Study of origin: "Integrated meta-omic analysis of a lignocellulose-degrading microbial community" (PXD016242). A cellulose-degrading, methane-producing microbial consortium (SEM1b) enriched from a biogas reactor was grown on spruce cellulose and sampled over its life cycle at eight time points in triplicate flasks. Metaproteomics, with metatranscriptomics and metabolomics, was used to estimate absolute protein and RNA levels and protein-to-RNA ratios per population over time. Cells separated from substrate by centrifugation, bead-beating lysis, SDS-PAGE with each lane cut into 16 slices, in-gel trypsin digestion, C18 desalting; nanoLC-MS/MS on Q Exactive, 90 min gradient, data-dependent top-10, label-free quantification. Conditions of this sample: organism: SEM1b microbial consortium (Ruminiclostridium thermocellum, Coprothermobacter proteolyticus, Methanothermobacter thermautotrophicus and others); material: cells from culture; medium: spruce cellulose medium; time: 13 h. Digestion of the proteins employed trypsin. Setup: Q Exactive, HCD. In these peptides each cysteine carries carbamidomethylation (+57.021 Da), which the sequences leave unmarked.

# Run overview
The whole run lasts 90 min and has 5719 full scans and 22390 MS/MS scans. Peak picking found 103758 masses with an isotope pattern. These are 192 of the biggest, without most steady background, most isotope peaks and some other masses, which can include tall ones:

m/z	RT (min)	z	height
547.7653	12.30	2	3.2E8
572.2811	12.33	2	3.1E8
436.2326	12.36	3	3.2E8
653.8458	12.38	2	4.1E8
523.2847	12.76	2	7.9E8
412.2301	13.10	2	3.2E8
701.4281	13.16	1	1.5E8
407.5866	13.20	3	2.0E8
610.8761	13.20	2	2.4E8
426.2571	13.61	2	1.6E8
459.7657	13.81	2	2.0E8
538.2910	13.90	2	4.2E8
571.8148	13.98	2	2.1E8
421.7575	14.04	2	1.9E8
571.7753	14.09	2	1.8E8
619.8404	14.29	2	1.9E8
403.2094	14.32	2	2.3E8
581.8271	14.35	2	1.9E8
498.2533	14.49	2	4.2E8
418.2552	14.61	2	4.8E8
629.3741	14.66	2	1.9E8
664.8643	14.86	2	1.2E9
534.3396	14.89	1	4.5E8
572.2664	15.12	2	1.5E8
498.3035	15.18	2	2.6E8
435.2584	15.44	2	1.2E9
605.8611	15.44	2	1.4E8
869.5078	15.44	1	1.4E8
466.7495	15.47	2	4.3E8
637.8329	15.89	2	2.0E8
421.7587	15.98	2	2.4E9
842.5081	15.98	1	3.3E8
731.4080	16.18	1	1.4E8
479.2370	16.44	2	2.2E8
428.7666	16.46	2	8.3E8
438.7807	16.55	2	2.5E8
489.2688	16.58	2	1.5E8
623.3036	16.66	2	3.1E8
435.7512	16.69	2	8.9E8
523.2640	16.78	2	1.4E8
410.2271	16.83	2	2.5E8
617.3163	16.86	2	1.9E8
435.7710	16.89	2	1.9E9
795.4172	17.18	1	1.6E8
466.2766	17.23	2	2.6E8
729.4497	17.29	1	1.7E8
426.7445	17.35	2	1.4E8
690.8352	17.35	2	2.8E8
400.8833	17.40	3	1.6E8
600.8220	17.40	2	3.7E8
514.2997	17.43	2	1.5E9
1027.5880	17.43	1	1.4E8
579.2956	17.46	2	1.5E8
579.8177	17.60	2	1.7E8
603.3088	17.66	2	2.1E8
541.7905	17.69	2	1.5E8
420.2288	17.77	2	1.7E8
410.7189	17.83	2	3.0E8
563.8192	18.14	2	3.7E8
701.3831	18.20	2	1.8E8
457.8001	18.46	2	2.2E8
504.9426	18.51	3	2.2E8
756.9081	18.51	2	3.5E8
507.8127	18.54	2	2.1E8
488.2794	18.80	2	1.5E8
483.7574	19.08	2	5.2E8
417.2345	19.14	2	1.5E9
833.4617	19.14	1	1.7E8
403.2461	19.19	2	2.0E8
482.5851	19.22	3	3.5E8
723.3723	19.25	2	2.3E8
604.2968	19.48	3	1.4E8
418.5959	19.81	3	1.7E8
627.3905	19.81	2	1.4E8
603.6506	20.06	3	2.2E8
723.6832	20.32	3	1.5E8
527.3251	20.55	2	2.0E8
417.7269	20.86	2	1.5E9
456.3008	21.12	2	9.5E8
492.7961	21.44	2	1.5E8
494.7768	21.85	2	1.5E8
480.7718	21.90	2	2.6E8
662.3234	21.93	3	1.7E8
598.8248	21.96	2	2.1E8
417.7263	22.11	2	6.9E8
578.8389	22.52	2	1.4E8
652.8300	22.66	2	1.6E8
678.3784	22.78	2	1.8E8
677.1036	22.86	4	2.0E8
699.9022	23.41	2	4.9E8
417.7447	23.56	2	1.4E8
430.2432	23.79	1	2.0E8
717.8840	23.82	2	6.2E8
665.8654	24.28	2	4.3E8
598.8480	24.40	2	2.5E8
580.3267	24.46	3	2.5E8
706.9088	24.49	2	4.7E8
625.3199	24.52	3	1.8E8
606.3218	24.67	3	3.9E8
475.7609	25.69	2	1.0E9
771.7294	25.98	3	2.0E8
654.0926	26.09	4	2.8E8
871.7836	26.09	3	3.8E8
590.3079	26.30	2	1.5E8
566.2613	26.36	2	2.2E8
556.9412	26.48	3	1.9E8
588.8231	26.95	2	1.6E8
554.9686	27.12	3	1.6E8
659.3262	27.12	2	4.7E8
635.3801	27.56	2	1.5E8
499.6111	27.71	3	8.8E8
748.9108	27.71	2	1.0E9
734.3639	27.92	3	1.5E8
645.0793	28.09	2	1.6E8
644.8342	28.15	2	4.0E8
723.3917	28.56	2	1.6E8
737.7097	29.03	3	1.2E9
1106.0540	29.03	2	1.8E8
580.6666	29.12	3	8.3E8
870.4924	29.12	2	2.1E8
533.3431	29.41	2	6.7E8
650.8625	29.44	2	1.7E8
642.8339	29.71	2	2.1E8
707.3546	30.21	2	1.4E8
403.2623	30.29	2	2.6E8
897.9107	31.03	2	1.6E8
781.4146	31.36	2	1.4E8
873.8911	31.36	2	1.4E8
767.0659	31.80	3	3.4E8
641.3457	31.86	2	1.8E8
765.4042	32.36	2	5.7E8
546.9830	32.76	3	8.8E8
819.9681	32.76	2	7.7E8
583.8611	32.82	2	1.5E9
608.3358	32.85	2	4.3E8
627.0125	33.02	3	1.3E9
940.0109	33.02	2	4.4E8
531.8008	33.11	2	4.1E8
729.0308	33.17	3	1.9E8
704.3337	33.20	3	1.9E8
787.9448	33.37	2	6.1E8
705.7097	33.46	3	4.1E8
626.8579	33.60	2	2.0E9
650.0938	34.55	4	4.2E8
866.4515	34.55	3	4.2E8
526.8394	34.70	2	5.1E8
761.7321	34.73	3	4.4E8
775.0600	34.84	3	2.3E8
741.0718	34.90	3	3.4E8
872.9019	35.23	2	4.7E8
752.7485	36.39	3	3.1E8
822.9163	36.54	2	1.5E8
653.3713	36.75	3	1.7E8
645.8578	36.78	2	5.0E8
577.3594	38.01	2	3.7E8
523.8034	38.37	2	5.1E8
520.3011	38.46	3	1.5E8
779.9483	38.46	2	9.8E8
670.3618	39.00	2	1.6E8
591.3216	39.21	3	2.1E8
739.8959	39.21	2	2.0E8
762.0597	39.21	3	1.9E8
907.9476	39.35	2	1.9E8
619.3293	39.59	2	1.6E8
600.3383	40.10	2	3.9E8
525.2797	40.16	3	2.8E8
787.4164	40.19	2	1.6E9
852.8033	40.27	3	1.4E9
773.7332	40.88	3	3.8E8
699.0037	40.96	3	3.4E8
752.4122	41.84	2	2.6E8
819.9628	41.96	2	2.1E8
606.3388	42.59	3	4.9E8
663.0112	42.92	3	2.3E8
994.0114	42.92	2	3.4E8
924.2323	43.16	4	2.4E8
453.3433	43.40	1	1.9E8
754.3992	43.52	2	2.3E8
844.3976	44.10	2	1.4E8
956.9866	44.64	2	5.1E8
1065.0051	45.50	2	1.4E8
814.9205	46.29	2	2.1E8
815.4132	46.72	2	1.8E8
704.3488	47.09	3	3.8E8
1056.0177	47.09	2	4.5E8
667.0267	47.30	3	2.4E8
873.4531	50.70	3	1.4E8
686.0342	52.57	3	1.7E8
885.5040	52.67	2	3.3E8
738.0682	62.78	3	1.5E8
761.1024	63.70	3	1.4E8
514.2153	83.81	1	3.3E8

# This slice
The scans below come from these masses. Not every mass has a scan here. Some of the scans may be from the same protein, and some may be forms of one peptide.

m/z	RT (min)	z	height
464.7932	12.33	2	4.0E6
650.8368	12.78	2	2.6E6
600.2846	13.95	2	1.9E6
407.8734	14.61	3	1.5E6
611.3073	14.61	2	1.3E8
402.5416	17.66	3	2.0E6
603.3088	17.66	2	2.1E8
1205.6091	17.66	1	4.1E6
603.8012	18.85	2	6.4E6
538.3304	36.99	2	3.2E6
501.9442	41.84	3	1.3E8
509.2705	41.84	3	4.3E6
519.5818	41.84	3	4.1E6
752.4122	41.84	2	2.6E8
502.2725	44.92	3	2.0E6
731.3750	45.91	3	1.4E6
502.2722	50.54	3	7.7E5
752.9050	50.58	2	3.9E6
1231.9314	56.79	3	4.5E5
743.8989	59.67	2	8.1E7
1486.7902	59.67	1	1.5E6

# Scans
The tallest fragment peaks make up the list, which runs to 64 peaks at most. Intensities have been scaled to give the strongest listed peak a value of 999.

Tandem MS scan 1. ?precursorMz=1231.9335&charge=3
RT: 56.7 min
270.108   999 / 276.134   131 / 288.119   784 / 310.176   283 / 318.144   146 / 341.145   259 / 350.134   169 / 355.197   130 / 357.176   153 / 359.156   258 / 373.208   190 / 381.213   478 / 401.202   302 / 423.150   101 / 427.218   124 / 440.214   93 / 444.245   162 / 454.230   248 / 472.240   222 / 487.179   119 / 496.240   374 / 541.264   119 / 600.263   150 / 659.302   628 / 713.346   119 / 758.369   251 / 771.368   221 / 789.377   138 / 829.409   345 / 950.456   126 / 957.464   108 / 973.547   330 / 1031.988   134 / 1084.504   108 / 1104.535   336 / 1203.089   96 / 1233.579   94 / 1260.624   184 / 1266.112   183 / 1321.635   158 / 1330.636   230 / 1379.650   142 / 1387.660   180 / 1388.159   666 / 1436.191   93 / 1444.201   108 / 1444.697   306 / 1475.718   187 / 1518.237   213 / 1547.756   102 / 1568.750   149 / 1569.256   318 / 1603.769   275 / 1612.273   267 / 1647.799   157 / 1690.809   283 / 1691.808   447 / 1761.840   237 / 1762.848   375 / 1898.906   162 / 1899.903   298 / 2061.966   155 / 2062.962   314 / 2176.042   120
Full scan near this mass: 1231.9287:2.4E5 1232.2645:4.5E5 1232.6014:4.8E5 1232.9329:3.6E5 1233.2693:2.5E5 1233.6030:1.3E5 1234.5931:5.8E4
Candidate: GTEIASTFLNQ(deam)GADIIYHASGASGAGVFQAVYDAYK, very likely or GTEIASTFLN(deam)QGADIIYHASGASGAGVFQAVYDAYK, long shot
Same sequence; the site is what is uncertain.
Assignments (first sequence):
ion	m/z
b3-H2O	270.108
internal FQ	276.134
b3	288.119
y2	310.176
internal YDA	350.134
internal LNQ(deam)	357.176
a4	373.208
y3	381.213
b4	401.202
a5	444.245
b5-H2O	454.230
b5	472.240
y4	496.240
b6-H2O	541.264
y5	659.302
y6	758.369
b8-H2O	789.377
y7	829.409
y8	957.464
y9	1104.535
y11	1260.624
y25++	1266.112
y26-H2O++	1321.635
y26++	1330.636
y27++	1387.660
y28++	1444.201
y28++ isotope	1444.697
y14	1475.718
b31++	1518.237
y16	1603.769
y17	1690.809
y17 isotope	1691.808
y18	1761.840
y18 isotope	1762.848
y19	1898.906
y19 isotope	1899.903
y20	2061.966
y20 isotope	2062.962

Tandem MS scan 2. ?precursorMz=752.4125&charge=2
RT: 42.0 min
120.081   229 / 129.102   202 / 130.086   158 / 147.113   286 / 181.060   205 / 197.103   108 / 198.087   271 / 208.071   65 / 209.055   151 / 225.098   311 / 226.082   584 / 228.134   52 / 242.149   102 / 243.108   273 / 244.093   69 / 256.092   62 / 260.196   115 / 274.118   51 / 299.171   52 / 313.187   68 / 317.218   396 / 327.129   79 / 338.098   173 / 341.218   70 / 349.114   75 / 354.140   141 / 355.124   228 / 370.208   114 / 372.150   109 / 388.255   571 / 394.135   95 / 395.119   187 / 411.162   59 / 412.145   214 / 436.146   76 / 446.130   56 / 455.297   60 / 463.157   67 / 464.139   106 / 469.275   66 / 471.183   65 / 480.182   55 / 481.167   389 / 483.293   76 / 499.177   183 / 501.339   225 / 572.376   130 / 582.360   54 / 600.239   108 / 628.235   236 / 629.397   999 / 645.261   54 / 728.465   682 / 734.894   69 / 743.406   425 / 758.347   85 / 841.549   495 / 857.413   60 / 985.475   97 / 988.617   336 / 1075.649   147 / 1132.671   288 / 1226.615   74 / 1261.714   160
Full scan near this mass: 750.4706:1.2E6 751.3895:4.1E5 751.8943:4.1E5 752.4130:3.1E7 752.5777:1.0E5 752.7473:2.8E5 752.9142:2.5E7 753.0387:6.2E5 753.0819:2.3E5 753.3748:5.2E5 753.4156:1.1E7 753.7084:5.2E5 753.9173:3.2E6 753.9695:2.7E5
Candidate: QNEGSFLVGAIAGLK, near certain
Assignments:
ion	m/z
imm(F)	120.081
y1-H2O	129.102
y1-NH3	130.086
y1	147.113
b2-H2O	225.098
b2-NH3	226.082
internal VGA	228.134
internal GAI	242.149
b2	243.108
internal NE	244.093
y2	260.196
internal GAIA	313.187
y3	317.218
internal LVGA	341.218
b3-H2O	354.140
b3-NH3	355.124
b3	372.150
y4	388.255
b4-H2O	411.162
b4-NH3	412.145
b5-NH3	499.177
y5	501.339
y6	572.376
y7	629.397
b6-H2O	645.261
y8	728.465
prec-H2O++	743.406
b7-H2O	758.347
y9	841.549
b8-H2O	857.413
b10-H2O	985.475
y10	988.617
y11	1075.649
y12	1132.671
b13-H2O	1226.615
y13	1261.714

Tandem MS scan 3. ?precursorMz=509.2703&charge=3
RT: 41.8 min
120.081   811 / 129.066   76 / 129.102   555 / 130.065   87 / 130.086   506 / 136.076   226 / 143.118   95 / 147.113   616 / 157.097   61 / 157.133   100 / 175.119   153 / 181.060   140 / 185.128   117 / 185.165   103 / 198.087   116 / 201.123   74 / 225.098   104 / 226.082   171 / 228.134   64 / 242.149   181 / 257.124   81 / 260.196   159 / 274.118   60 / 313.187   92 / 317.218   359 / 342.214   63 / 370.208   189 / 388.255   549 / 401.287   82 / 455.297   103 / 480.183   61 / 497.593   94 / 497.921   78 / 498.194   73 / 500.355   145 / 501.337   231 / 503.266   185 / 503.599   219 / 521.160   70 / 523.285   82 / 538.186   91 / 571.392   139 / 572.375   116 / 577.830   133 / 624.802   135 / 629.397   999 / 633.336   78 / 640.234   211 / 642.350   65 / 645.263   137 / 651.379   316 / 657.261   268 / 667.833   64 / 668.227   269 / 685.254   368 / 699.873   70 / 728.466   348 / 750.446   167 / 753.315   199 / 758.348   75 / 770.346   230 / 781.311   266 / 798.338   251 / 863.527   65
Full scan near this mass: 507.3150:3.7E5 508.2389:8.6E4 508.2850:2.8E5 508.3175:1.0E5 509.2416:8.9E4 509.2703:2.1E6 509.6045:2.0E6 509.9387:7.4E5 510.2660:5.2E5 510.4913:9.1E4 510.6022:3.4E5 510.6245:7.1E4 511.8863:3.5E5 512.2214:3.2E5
Relative to scan 2, this peptide measures about 21.98 Da heavier. Shared peaks include that scan's y1, y2, y3, y4, y5, y6, y7 and y8.
Candidate: QNEGSFLVGAIAGLK + a sodium ion in place of a proton (+21.982 Da) (site open), very likely
Assignments:
ion	m/z
imm(F)	120.081
internal GA	129.066
y1-H2O	129.102
y1-NH3	130.086
y1	147.113
internal VG	157.097
internal AI-CO	157.133
internal AI	185.128
b2-H2O	225.098
b2-NH3	226.082
internal VGA	228.134
internal GAI	242.149
y2	260.196
internal GAIA	313.187
y3	317.218
y4	388.255
y5	501.337
prec-H2O+++	503.266
prec-NH3+++	503.599
b5-NH3	521.160
b5	538.186
y6	572.375
y7	629.397
y13++	642.350
a6	657.261
b6-NH3	668.227
b6	685.254
y8	728.466
a7	770.346
b7-NH3	781.311
b7	798.338

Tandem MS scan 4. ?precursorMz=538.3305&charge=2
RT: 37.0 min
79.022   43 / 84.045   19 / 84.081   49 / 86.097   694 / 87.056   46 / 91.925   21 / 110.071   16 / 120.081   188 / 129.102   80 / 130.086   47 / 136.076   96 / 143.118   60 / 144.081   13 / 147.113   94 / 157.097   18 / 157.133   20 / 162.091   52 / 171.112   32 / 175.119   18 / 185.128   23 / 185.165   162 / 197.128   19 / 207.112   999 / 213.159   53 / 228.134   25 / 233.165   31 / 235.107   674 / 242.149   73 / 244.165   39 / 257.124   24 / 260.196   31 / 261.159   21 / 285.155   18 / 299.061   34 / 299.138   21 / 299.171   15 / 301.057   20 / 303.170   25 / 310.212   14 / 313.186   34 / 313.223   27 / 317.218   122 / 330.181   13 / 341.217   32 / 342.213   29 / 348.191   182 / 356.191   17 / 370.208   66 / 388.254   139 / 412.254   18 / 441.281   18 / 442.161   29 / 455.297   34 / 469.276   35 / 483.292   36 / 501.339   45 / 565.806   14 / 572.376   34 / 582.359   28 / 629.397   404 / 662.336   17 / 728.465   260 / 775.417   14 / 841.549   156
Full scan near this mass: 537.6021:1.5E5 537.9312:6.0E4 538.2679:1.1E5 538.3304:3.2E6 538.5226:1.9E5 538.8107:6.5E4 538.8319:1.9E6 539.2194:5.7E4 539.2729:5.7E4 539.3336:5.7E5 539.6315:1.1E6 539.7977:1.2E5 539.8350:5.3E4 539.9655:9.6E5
Relative to scan 2, this peptide measures about 428.16 Da lighter. The peaks in common include that scan's y2, y3, y4, y5, y6, y7, y8 and y9.
Candidate: SFLVGAIAGLK, near certain
Assignments:
ion	m/z
imm(K-NH3)	84.081
imm(L/I)	86.097
imm(F)	120.081
y1-H2O	129.102
y1-NH3	130.086
internal GL-CO	143.118
y1	147.113
internal VG	157.097
internal AI-CO	157.133
internal GL	171.112
internal AI	185.128
internal LV-CO	185.165
a2	207.112
internal LV	213.159
internal VGA	228.134
internal FL-CO	233.165
b2	235.107
internal GAI	242.149
y2	260.196
internal FL	261.159
internal GAIA	313.186
y3	317.218
b3-H2O	330.181
internal LVGA	341.217
b3	348.191
y4	388.254
y5	501.339
y6	572.376
y7	629.397
y8	728.465
y9	841.549

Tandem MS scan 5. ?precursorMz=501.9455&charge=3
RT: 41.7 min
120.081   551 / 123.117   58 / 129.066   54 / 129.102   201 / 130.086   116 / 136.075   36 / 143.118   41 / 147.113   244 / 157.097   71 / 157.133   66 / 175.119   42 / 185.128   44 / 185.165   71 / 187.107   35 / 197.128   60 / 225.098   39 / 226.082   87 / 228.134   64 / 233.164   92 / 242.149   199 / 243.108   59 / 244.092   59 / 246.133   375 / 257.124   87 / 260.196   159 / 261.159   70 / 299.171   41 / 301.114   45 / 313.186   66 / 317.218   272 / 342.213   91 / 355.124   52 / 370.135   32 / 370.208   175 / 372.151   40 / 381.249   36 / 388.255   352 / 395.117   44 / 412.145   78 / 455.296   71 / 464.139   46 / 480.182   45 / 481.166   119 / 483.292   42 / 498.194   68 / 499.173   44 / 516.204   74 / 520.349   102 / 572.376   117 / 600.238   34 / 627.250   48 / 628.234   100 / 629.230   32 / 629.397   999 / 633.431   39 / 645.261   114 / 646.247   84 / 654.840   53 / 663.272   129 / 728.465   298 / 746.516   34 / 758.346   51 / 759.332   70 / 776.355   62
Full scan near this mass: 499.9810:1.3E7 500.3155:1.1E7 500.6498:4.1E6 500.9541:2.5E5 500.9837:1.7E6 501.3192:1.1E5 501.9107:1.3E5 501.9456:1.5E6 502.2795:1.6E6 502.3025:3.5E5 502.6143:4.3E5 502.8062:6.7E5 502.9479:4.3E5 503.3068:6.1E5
The same neutral mass as scan 2, in a different charge state and at about the same time. Shared peaks include that scan's b3, y1, y2, y3, y4, y6, y7 and y8.
Candidate: QNEGSFLVGAIAGLK, near certain
Assignments:
ion	m/z
imm(F)	120.081
internal GA	129.066
y1-H2O	129.102
y1-NH3	130.086
y1	147.113
internal VG	157.097
internal AI-CO	157.133
internal AI	185.128
b2-H2O	225.098
b2-NH3	226.082
internal VGA	228.134
internal FL-CO	233.164
internal GAI	242.149
b2	243.108
internal NE	244.092
y2	260.196
internal FL	261.159
internal NEG	301.114
internal GAIA	313.186
y3	317.218
b3-NH3	355.124
b3	372.151
y4	388.255
b4-NH3	412.145
b5-H2O	498.194
b5-NH3	499.173
b5	516.204
y6	572.376
y7	629.397
b6-H2O	645.261
b6-NH3	646.247
b6	663.272
y8	728.465
b7-H2O	758.346
b7-NH3	759.332
b7	776.355

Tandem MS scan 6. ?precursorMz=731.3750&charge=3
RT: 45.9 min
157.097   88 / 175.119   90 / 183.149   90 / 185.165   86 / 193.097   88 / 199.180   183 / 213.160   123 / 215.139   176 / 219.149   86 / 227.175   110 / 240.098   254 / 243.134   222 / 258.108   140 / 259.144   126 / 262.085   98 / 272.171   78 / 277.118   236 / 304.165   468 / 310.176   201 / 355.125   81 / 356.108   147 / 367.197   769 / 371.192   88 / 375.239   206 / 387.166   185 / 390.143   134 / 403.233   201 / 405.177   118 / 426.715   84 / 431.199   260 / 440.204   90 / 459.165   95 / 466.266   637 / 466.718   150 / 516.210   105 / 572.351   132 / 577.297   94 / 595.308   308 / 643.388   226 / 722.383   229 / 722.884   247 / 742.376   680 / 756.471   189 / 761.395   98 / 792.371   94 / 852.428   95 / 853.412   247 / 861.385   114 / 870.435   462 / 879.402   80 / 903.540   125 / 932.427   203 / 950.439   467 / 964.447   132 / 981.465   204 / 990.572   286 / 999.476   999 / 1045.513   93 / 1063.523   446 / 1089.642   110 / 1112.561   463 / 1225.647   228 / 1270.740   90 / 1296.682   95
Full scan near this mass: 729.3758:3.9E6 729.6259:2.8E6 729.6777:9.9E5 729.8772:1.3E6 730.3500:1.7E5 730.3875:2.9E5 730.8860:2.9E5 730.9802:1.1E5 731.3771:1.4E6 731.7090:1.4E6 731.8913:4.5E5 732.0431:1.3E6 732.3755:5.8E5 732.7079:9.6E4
Candidate: VGFVGGMQSTLIEQFEVGYK via the M+3 peak, near certain
Assignments:
ion	m/z
b2	157.097
internal LI-CO	199.180
internal TL	215.139
internal LI	227.175
internal EQ-H2O	240.098
internal IE	243.134
internal EQ	258.108
internal FE	277.118
b3	304.165
y2	310.176
y3	367.197
internal IEQ	371.192
a4	375.239
internal EQF-H2O	387.166
b4	403.233
internal EQF	405.177
y7-H2O++	426.715
y4	466.266
y5-H2O	577.297
y5	595.308
y6	742.376
y7-H2O	852.428
y7-NH3	853.412
y7	870.435
b10	964.447
y8-H2O	981.465
y8	999.476
y19++	1045.513
y9	1112.561
y10	1225.647

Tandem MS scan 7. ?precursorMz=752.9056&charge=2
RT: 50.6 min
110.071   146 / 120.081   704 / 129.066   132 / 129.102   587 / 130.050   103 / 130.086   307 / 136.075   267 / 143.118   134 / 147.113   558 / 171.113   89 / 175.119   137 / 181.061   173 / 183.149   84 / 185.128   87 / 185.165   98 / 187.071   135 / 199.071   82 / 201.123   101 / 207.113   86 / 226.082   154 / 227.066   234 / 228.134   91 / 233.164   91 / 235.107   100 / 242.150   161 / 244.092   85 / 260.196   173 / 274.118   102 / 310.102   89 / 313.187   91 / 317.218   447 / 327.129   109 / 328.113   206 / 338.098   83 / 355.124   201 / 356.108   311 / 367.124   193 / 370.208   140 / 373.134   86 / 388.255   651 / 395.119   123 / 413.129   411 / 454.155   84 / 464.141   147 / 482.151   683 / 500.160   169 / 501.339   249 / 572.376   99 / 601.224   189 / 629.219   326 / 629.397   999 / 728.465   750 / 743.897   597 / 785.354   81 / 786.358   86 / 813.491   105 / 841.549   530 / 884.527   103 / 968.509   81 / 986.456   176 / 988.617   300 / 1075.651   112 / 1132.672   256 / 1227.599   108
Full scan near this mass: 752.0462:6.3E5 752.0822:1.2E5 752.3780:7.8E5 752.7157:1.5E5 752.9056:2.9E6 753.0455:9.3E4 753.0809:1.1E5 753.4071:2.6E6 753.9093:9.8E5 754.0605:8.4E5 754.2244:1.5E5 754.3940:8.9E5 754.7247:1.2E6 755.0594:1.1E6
Relative to scan 5, this peptide measures about 0.98 Da heavier. Shared peaks include that scan's y1, y2, y3, y4, y6, y7 and y8. Moved by the same mass: that scan's b2 to 244.092, b3 to 373.134.
Candidate: QN(deam)EGSFLVGAIAGLK, near certain
Assignments:
ion	m/z
imm(F)	120.081
internal GA	129.066
y1-H2O	129.102
y1-NH3	130.086
internal GL-CO	143.118
y1	147.113
internal GL	171.113
internal AI	185.128
internal EG	187.071
internal SF-CO	207.113
b2-H2O	226.082
b2-NH3	227.066
internal VGA	228.134
internal SF	235.107
internal GAI	242.150
b2	244.092
y2	260.196
internal GAIA	313.187
y3	317.218
b3-H2O	355.124
b3-NH3	356.108
b3	373.134
y4	388.255
b4-NH3	413.129
b5-NH3	500.160
y5	501.339
y6	572.376
y7	629.397
y8	728.465
prec-H2O++	743.897
y9	841.549
b10-H2O	986.456
y10	988.617
y11	1075.651
y12	1132.672
b13-H2O	1227.599

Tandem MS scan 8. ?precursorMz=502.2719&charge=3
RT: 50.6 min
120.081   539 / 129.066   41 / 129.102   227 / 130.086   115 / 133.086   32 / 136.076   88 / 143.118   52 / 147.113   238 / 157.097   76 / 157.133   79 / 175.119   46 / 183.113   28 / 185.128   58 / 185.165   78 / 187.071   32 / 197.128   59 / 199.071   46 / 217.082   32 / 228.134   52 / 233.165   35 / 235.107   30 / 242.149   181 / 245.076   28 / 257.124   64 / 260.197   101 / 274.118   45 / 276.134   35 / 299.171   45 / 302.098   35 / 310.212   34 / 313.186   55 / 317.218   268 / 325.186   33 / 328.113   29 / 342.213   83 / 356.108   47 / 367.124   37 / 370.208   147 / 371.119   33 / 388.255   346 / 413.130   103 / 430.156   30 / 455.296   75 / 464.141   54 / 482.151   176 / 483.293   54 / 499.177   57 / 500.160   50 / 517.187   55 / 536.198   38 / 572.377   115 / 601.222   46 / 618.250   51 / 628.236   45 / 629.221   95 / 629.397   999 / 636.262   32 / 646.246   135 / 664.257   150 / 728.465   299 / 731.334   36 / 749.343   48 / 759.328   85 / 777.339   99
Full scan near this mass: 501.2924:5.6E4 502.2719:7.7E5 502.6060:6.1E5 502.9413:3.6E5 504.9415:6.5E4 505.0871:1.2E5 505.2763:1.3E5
Same neutral mass as scan 7, in a different charge state and at about the same time. Shared peaks include scan 7's y1, y2, y3, y4, y6, y7 and y8.
Candidate: QN(deam)EGSFLVGAIAGLK, very likely
Assignments:
ion	m/z
imm(F)	120.081
internal GA	129.066
y1-H2O	129.102
y1-NH3	130.086
y1	147.113
internal VG	157.097
internal AI-CO	157.133
internal AI	185.128
internal EG	187.071
internal N(deam)E-CO	217.082
internal VGA	228.134
internal SF	235.107
internal GAI	242.149
internal N(deam)E	245.076
y2	260.197
internal N(deam)EG	302.098
internal GAIA	313.186
y3	317.218
b3-NH3	356.108
y4	388.255
b4-NH3	413.130
b4	430.156
b5-H2O	499.177
b5-NH3	500.160
b5	517.187
y6	572.377
y7	629.397
a6	636.262
b6-H2O	646.246
b6	664.257
y8	728.465
a7	749.343
b7-H2O	759.328
b7	777.339

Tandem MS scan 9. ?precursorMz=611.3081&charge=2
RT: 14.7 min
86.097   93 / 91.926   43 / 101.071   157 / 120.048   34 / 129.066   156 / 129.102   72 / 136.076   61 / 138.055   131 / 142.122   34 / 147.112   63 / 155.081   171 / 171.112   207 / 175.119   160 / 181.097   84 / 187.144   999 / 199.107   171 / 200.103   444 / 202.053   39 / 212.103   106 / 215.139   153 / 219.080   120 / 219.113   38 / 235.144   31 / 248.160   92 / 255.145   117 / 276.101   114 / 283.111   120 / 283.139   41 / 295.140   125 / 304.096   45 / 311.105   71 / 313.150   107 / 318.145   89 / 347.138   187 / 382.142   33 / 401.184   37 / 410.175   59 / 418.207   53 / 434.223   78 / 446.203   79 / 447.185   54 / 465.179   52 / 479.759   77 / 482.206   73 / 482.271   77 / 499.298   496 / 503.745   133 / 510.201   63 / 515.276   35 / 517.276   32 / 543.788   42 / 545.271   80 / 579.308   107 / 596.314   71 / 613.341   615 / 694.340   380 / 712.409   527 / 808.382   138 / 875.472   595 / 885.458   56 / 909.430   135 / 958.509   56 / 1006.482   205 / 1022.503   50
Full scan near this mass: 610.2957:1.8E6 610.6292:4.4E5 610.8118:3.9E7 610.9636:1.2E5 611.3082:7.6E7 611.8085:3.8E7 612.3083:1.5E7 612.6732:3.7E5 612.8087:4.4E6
Candidate: AGAM(ox)YVNPNLR, near certain
Assignments:
ion	m/z
imm(L/I)	86.097
a2	101.071
b2	129.066
imm(Y)	136.076
y1	175.119
b3	200.103
internal NP	212.103
internal AM(ox)	219.080
internal GAM(ox)	276.101
internal M(ox)Y-CO	283.111
b4-CH4SO	283.139
internal M(ox)Y	311.105
b4	347.138
internal AM(ox)Y	382.142
internal M(ox)YV	410.175
b5-CH4SO	446.203
a5	482.206
y4-NH3	482.271
y4	499.298
b5	510.201
b6-CH4SO	545.271
prec-CH4SO++	579.308
y5-NH3	596.314
y5	613.341
y6	712.409
y7	875.472
y8-CH4SO	958.509
y8	1022.503

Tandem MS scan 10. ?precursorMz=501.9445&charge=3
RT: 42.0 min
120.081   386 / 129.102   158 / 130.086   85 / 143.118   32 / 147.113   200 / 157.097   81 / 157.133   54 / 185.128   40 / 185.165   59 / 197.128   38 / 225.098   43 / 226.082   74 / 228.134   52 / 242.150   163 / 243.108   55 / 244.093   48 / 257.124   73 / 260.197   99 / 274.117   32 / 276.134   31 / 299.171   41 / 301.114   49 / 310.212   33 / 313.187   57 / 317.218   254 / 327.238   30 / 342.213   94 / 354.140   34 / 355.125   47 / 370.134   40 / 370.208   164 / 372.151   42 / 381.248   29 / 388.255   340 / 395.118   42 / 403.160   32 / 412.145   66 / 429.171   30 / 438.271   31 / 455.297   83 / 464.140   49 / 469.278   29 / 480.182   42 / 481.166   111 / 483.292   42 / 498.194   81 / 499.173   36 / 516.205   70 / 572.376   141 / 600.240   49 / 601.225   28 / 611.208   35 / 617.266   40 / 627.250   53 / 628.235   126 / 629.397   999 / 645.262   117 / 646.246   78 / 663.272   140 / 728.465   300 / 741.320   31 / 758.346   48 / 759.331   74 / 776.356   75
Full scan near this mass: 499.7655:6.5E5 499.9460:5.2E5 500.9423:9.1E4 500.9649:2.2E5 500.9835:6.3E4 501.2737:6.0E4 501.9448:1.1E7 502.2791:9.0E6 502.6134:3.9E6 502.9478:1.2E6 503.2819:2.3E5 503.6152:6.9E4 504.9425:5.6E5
The same neutral mass as scan 2, in a different charge state and at about the same time. Recurring here: scan 2's b3, y1, y2, y3, y4, y6, y7 and y8.
Candidate: QNEGSFLVGAIAGLK, near certain
Assignments:
ion	m/z
imm(F)	120.081
y1-H2O	129.102
y1-NH3	130.086
y1	147.113
internal VG	157.097
internal AI-CO	157.133
internal AI	185.128
b2-H2O	225.098
b2-NH3	226.082
internal VGA	228.134
internal GAI	242.150
b2	243.108
internal NE	244.093
y2	260.197
internal NEG	301.114
internal GAIA	313.187
y3	317.218
b3-H2O	354.140
b3-NH3	355.125
b3	372.151
y4	388.255
b4-NH3	412.145
b4	429.171
b5-H2O	498.194
b5-NH3	499.173
b5	516.205
y6	572.376
y7	629.397
b6-H2O	645.262
b6-NH3	646.246
b6	663.272
y8	728.465
b7-H2O	758.346
b7-NH3	759.331
b7	776.356

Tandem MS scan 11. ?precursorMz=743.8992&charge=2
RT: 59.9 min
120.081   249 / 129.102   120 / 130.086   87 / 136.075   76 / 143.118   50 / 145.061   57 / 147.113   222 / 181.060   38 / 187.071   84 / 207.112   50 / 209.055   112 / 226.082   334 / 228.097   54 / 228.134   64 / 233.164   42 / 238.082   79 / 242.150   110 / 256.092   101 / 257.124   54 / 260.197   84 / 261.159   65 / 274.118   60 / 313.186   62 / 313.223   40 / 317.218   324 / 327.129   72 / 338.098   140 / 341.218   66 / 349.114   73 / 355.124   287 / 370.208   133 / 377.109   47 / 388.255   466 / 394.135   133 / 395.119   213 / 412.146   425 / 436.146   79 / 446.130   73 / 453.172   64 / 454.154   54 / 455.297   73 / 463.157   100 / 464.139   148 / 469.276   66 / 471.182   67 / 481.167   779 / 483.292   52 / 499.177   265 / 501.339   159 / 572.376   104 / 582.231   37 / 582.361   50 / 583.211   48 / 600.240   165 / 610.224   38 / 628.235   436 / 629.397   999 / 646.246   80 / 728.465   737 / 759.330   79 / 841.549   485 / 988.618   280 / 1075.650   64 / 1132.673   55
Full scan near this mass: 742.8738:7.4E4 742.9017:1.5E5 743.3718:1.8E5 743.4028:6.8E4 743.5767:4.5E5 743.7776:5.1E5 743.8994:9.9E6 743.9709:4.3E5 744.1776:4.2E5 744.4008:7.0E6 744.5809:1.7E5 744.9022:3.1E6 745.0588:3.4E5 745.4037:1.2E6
Compared with scan 2, this peptide measures about 17.03 Da lighter. Recurring here: scan 2's y5, y6, y7, y8, y9, y10, y11 and y12. Shifted by that mass: scan 2's b2 to 226.082, b3 to 355.124.
Candidate: (pyro)-QNEGSFLVGAIAGLK, near certain
Assignments:
ion	m/z
imm(F)	120.081
y1-H2O	129.102
y1-NH3	130.086
internal GS	145.061
y1	147.113
internal EG	187.071
b2-NH3	209.055
b2	226.082
internal VGA	228.134
internal FL-CO	233.164
internal GAI	242.150
y2	260.197
internal FL	261.159
internal GAIA	313.186
y3	317.218
a3	327.129
b3-NH3	338.098
internal LVGA	341.218
b3	355.124
y4	388.255
b4-H2O	394.135
b4-NH3	395.119
b4	412.146
a5	471.182
b5-H2O	481.167
b5	499.177
y5	501.339
y6	572.376
b6-H2O	628.235
y7	629.397
b6	646.246
y8	728.465
b7	759.330
y9	841.549
y10	988.618
y11	1075.650
y12	1132.673

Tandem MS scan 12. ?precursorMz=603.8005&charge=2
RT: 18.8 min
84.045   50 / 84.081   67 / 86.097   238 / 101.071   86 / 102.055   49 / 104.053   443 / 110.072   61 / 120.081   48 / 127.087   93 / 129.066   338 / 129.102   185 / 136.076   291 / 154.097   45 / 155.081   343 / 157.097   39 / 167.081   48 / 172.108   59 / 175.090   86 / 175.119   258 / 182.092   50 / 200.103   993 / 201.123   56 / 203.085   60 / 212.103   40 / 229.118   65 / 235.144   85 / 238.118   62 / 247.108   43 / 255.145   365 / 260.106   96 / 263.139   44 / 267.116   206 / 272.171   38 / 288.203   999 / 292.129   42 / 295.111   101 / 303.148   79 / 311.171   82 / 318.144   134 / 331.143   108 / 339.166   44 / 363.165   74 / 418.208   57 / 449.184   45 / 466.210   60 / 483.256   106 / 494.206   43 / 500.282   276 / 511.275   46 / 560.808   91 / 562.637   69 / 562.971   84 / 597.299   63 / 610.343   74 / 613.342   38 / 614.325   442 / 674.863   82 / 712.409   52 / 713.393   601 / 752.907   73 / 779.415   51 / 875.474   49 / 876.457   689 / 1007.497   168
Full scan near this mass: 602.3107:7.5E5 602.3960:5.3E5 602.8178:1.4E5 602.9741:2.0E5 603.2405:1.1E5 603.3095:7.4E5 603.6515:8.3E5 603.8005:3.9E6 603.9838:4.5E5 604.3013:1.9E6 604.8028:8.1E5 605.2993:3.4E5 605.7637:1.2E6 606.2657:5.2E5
Relative to scan 9, the neutral mass is about 15.02 Da lighter. The peaks in common include scan 9's b2, b3 and y1. Moved by the same mass: that scan's y8 to 1007.497.
Candidate: AGAMYVNPN(deam)LR, near certain
Assignments:
ion	m/z
imm(L/I)	86.097
a2	101.071
imm(M)	104.053
b2	129.066
imm(Y)	136.076
a3	172.108
internal AM-CO	175.090
y1	175.119
b3-H2O	182.092
b3	200.103
internal N(deam)L-CO	201.123
internal AM	203.085
internal NP	212.103
internal N(deam)L	229.118
internal YV-CO	235.144
internal GAM	260.106
internal YV	263.139
internal MY-CO	267.116
y2	288.203
internal MY	295.111
a4	303.148
internal VNP	311.171
b4	331.143
a5	466.210
y4-NH3	483.256
b5	494.206
y4	500.282
y5-NH3	597.299
y5	614.325
y6	713.393
y7	876.457
y8	1007.497

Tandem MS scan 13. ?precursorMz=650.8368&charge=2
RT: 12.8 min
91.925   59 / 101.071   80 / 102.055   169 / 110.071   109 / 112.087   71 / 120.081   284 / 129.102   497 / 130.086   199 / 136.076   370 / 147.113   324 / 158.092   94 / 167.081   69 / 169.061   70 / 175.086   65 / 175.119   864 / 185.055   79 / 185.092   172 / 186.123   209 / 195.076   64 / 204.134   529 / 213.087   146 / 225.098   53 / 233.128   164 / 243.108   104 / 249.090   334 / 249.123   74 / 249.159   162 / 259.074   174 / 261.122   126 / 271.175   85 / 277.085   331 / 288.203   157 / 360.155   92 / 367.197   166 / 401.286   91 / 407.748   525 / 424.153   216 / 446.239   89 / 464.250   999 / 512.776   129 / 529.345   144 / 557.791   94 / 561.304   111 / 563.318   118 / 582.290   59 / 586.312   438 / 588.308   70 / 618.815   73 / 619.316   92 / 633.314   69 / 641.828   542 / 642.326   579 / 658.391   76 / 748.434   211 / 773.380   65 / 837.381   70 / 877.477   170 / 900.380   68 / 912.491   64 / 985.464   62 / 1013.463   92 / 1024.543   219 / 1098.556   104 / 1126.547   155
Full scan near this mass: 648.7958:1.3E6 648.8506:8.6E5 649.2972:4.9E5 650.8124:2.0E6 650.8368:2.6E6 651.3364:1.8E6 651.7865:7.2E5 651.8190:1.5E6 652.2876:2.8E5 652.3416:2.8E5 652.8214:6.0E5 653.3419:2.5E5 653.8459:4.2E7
Candidate: EGGQDREQLLR, near certain
Assignments:
ion	m/z
imm(Q)	101.071
a1	102.055
imm(R-NH3)	112.087
y1-NH3	158.092
b2-H2O	169.061
y1	175.119
internal GGQ	243.108
y2-NH3	271.175
y2	288.203
y3	401.286
y6++	407.748
y4	529.345
y10++	586.312
prec-H2O++	641.828
prec-NH3++	642.326
y5	658.391
b8	900.380
y7-NH3	912.491
a9	985.464
b9	1013.463
a10	1098.556
b10	1126.547

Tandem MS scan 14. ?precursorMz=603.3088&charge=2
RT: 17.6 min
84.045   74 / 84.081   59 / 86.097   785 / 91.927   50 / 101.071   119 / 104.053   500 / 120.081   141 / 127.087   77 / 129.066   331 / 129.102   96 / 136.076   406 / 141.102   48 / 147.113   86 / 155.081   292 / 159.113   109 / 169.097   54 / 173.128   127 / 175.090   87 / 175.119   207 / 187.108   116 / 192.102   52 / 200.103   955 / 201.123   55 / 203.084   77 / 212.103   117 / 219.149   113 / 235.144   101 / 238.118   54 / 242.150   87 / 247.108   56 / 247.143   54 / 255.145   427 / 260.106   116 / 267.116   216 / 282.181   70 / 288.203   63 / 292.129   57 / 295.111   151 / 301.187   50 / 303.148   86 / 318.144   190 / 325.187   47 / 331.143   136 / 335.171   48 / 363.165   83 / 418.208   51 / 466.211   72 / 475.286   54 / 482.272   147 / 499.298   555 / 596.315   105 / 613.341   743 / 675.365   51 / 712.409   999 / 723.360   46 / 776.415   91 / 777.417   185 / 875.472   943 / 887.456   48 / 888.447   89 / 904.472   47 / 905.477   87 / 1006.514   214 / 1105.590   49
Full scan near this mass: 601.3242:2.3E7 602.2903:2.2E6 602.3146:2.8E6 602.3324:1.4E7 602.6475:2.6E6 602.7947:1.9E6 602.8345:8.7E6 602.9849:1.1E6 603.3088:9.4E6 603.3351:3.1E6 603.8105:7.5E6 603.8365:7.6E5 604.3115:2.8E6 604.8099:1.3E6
Against scan 12, the neutral mass is about 0.98 Da lighter. Recurring here: scan 12's b2, b3, b4, y1 and y2. Moved by the same mass: scan 12's y4 to 499.298, y5 to 613.341, y6 to 712.409, y7 to 875.472, y8 to 1006.514.
Candidate: AGAMYVNPNLR, near certain
Assignments:
ion	m/z
imm(L/I)	86.097
a2	101.071
imm(M)	104.053
b2	129.066
imm(Y)	136.076
internal AM-CO	175.090
y1	175.119
b3	200.103
internal AM	203.084
internal NP	212.103
internal GAM	260.106
internal MY-CO	267.116
y2	288.203
internal MY	295.111
a4	303.148
internal PNL	325.187
b4	331.143
y4-NH3	482.272
y4	499.298
y5-NH3	596.315
y5	613.341
y6	712.409
y7	875.472
y8	1006.514

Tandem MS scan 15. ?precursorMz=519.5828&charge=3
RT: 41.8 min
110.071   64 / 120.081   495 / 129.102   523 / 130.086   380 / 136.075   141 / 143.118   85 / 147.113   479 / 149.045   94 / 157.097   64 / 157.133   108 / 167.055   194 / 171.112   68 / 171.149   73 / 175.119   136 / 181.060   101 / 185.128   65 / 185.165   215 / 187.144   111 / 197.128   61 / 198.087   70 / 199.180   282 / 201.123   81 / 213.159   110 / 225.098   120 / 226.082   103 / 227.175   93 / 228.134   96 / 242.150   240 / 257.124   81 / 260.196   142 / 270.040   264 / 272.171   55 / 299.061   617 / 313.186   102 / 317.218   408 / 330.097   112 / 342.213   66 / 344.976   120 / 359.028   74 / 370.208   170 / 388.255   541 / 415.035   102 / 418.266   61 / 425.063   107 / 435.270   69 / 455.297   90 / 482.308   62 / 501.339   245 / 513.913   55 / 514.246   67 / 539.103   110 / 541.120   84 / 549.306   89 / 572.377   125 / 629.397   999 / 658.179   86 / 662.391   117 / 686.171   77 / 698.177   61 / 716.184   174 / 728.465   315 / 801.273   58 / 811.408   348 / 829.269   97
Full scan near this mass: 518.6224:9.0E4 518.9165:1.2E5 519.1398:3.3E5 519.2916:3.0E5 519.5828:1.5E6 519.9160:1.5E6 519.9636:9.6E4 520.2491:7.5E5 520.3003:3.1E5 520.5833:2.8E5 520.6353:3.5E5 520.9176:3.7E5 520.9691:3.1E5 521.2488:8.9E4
Against scan 5, the neutral mass is about 52.91 Da heavier. Recurring here: that scan's y1, y2, y3, y4, y6, y7 and y8. Moved by the same mass: scan 5's b3 to 425.063, b6 to 716.184, b7 to 829.269.
Candidate: QNEGSFLVGAIAGLK with an iron(III) ion in place of three protons (+52.911 Da); the site is not settled, very likely
Assignments:
ion	m/z
imm(F)	120.081
y1-H2O	129.102
y1-NH3	130.086
internal GL-CO	143.118
y1	147.113
internal VG	157.097
internal AI-CO	157.133
internal GL	171.112
internal AI	185.128
internal LV-CO	185.165
internal LV	213.159
b2-H2O	225.098
b2-NH3	226.082
internal VGA	228.134
internal GAI	242.150
y2	260.196
internal GAIA	313.186
y3	317.218
y4	388.255
b3	425.063
y5	501.339
y6	572.377
y7	629.397
b6-H2O	698.177
b6	716.184
y8	728.465
a7	801.273
b7	829.269

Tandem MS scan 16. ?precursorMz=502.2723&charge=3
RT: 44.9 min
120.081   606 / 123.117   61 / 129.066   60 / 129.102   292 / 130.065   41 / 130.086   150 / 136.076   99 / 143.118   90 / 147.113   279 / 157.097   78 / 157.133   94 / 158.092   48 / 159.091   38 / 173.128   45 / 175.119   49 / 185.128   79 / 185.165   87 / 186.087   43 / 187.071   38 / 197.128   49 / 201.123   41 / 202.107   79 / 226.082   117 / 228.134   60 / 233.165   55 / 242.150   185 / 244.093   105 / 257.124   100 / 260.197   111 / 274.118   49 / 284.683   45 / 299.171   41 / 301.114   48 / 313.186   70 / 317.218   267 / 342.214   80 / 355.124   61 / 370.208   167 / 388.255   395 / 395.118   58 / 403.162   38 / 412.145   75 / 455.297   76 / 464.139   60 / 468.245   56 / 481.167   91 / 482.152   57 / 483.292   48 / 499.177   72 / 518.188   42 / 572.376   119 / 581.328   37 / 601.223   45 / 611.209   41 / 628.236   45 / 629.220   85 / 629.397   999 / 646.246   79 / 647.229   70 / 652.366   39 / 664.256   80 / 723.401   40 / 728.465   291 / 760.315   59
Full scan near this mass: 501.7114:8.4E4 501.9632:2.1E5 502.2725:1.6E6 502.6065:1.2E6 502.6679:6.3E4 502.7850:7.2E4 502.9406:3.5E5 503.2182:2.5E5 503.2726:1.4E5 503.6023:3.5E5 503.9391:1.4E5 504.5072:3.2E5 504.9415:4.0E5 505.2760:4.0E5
The same precursor as scan 8, but 6 min earlier. The peaks in common include that scan's b6, y1, y2, y3, y4, y6, y7 and y8.
Candidate: QN(deam)EGSFLVGAIAGLK, likely or Q(deam)NEGSFLVGAIAGLK, long shot
Same sequence; the site is what is uncertain.
Assignments (first sequence):
ion	m/z
imm(F)	120.081
internal GA	129.066
y1-H2O	129.102
y1-NH3	130.086
y1	147.113
internal VG	157.097
internal AI-CO	157.133
internal AI	185.128
internal EG	187.071
b2-H2O	226.082
internal VGA	228.134
internal GAI	242.150
b2	244.093
y2	260.197
internal GAIA	313.186
y3	317.218
b3-H2O	355.124
y4	388.255
b4-H2O	412.145
b5-H2O	499.177
y6	572.376
y7	629.397
b6-H2O	646.246
b6-NH3	647.229
b6	664.256
y8	728.465
b7-NH3	760.315

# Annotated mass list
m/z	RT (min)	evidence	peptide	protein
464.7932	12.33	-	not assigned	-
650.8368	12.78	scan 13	EGGQDREQLLR	Basic membrane protein family protein (B5Y8V0)
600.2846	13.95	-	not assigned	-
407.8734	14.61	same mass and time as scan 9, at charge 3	AGAM(ox)YVNPNLR	Basic membrane protein family protein (B5Y8V0)
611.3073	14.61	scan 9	AGAM(ox)YVNPNLR	Basic membrane protein family protein (B5Y8V0)
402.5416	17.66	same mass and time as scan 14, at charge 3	AGAMYVNPNLR	Basic membrane protein family protein (B5Y8V0)
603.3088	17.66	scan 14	AGAMYVNPNLR	Basic membrane protein family protein (B5Y8V0)
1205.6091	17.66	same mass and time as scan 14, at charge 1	AGAMYVNPNLR	Basic membrane protein family protein (B5Y8V0)
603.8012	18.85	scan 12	AGAMYVNPN(deam)LR	Basic membrane protein family protein (B5Y8V0)
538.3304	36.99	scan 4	SFLVGAIAGLK	Basic membrane protein family protein (B5Y8V0)
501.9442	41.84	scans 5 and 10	QNEGSFLVGAIAGLK	Basic membrane protein family protein (B5Y8V0)
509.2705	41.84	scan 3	QNEGSFLVGAIAGLK with a sodium ion in place of a proton (+21.982 Da) (unlocalised)	Basic membrane protein family protein (B5Y8V0)
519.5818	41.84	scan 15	QNEGSFLVGAIAGLK, carrying an iron(III) ion in place of three protons (+52.911 Da) at an undetermined site	Basic membrane protein family protein (B5Y8V0)
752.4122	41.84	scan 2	QNEGSFLVGAIAGLK	Basic membrane protein family protein (B5Y8V0)
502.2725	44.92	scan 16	QN(deam)EGSFLVGAIAGLK (site uncertain)	Basic membrane protein family protein (B5Y8V0)
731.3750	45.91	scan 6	VGFVGGMQSTLIEQFEVGYK via the M+3 peak	Basic membrane protein family protein (B5Y8V0)
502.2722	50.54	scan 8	QN(deam)EGSFLVGAIAGLK	Basic membrane protein family protein (B5Y8V0)
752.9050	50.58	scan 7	QN(deam)EGSFLVGAIAGLK	Basic membrane protein family protein (B5Y8V0)
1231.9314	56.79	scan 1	GTEIASTFLNQ(deam)GADIIYHASGASGAGVFQAVYDAYK (site uncertain)	Basic membrane protein family protein (B5Y8V0)
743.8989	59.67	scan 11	(pyro)-QNEGSFLVGAIAGLK	Basic membrane protein family protein (B5Y8V0)
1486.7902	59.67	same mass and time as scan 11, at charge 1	(pyro)-QNEGSFLVGAIAGLK	Basic membrane protein family protein (B5Y8V0)

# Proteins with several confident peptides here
- Scans 1, 2, 3, 4, 5, 6, 7, 8, 9, 10, 11, 12, 13, 14, 15 and 16: 6 peptides of Basic membrane protein family protein (COPRO5265_0859, B5Y8V0, Coprothermobacter proteolyticus). These scans cover residues 92-102, 158-172, 178-208 and 231-266 of its 383 residues.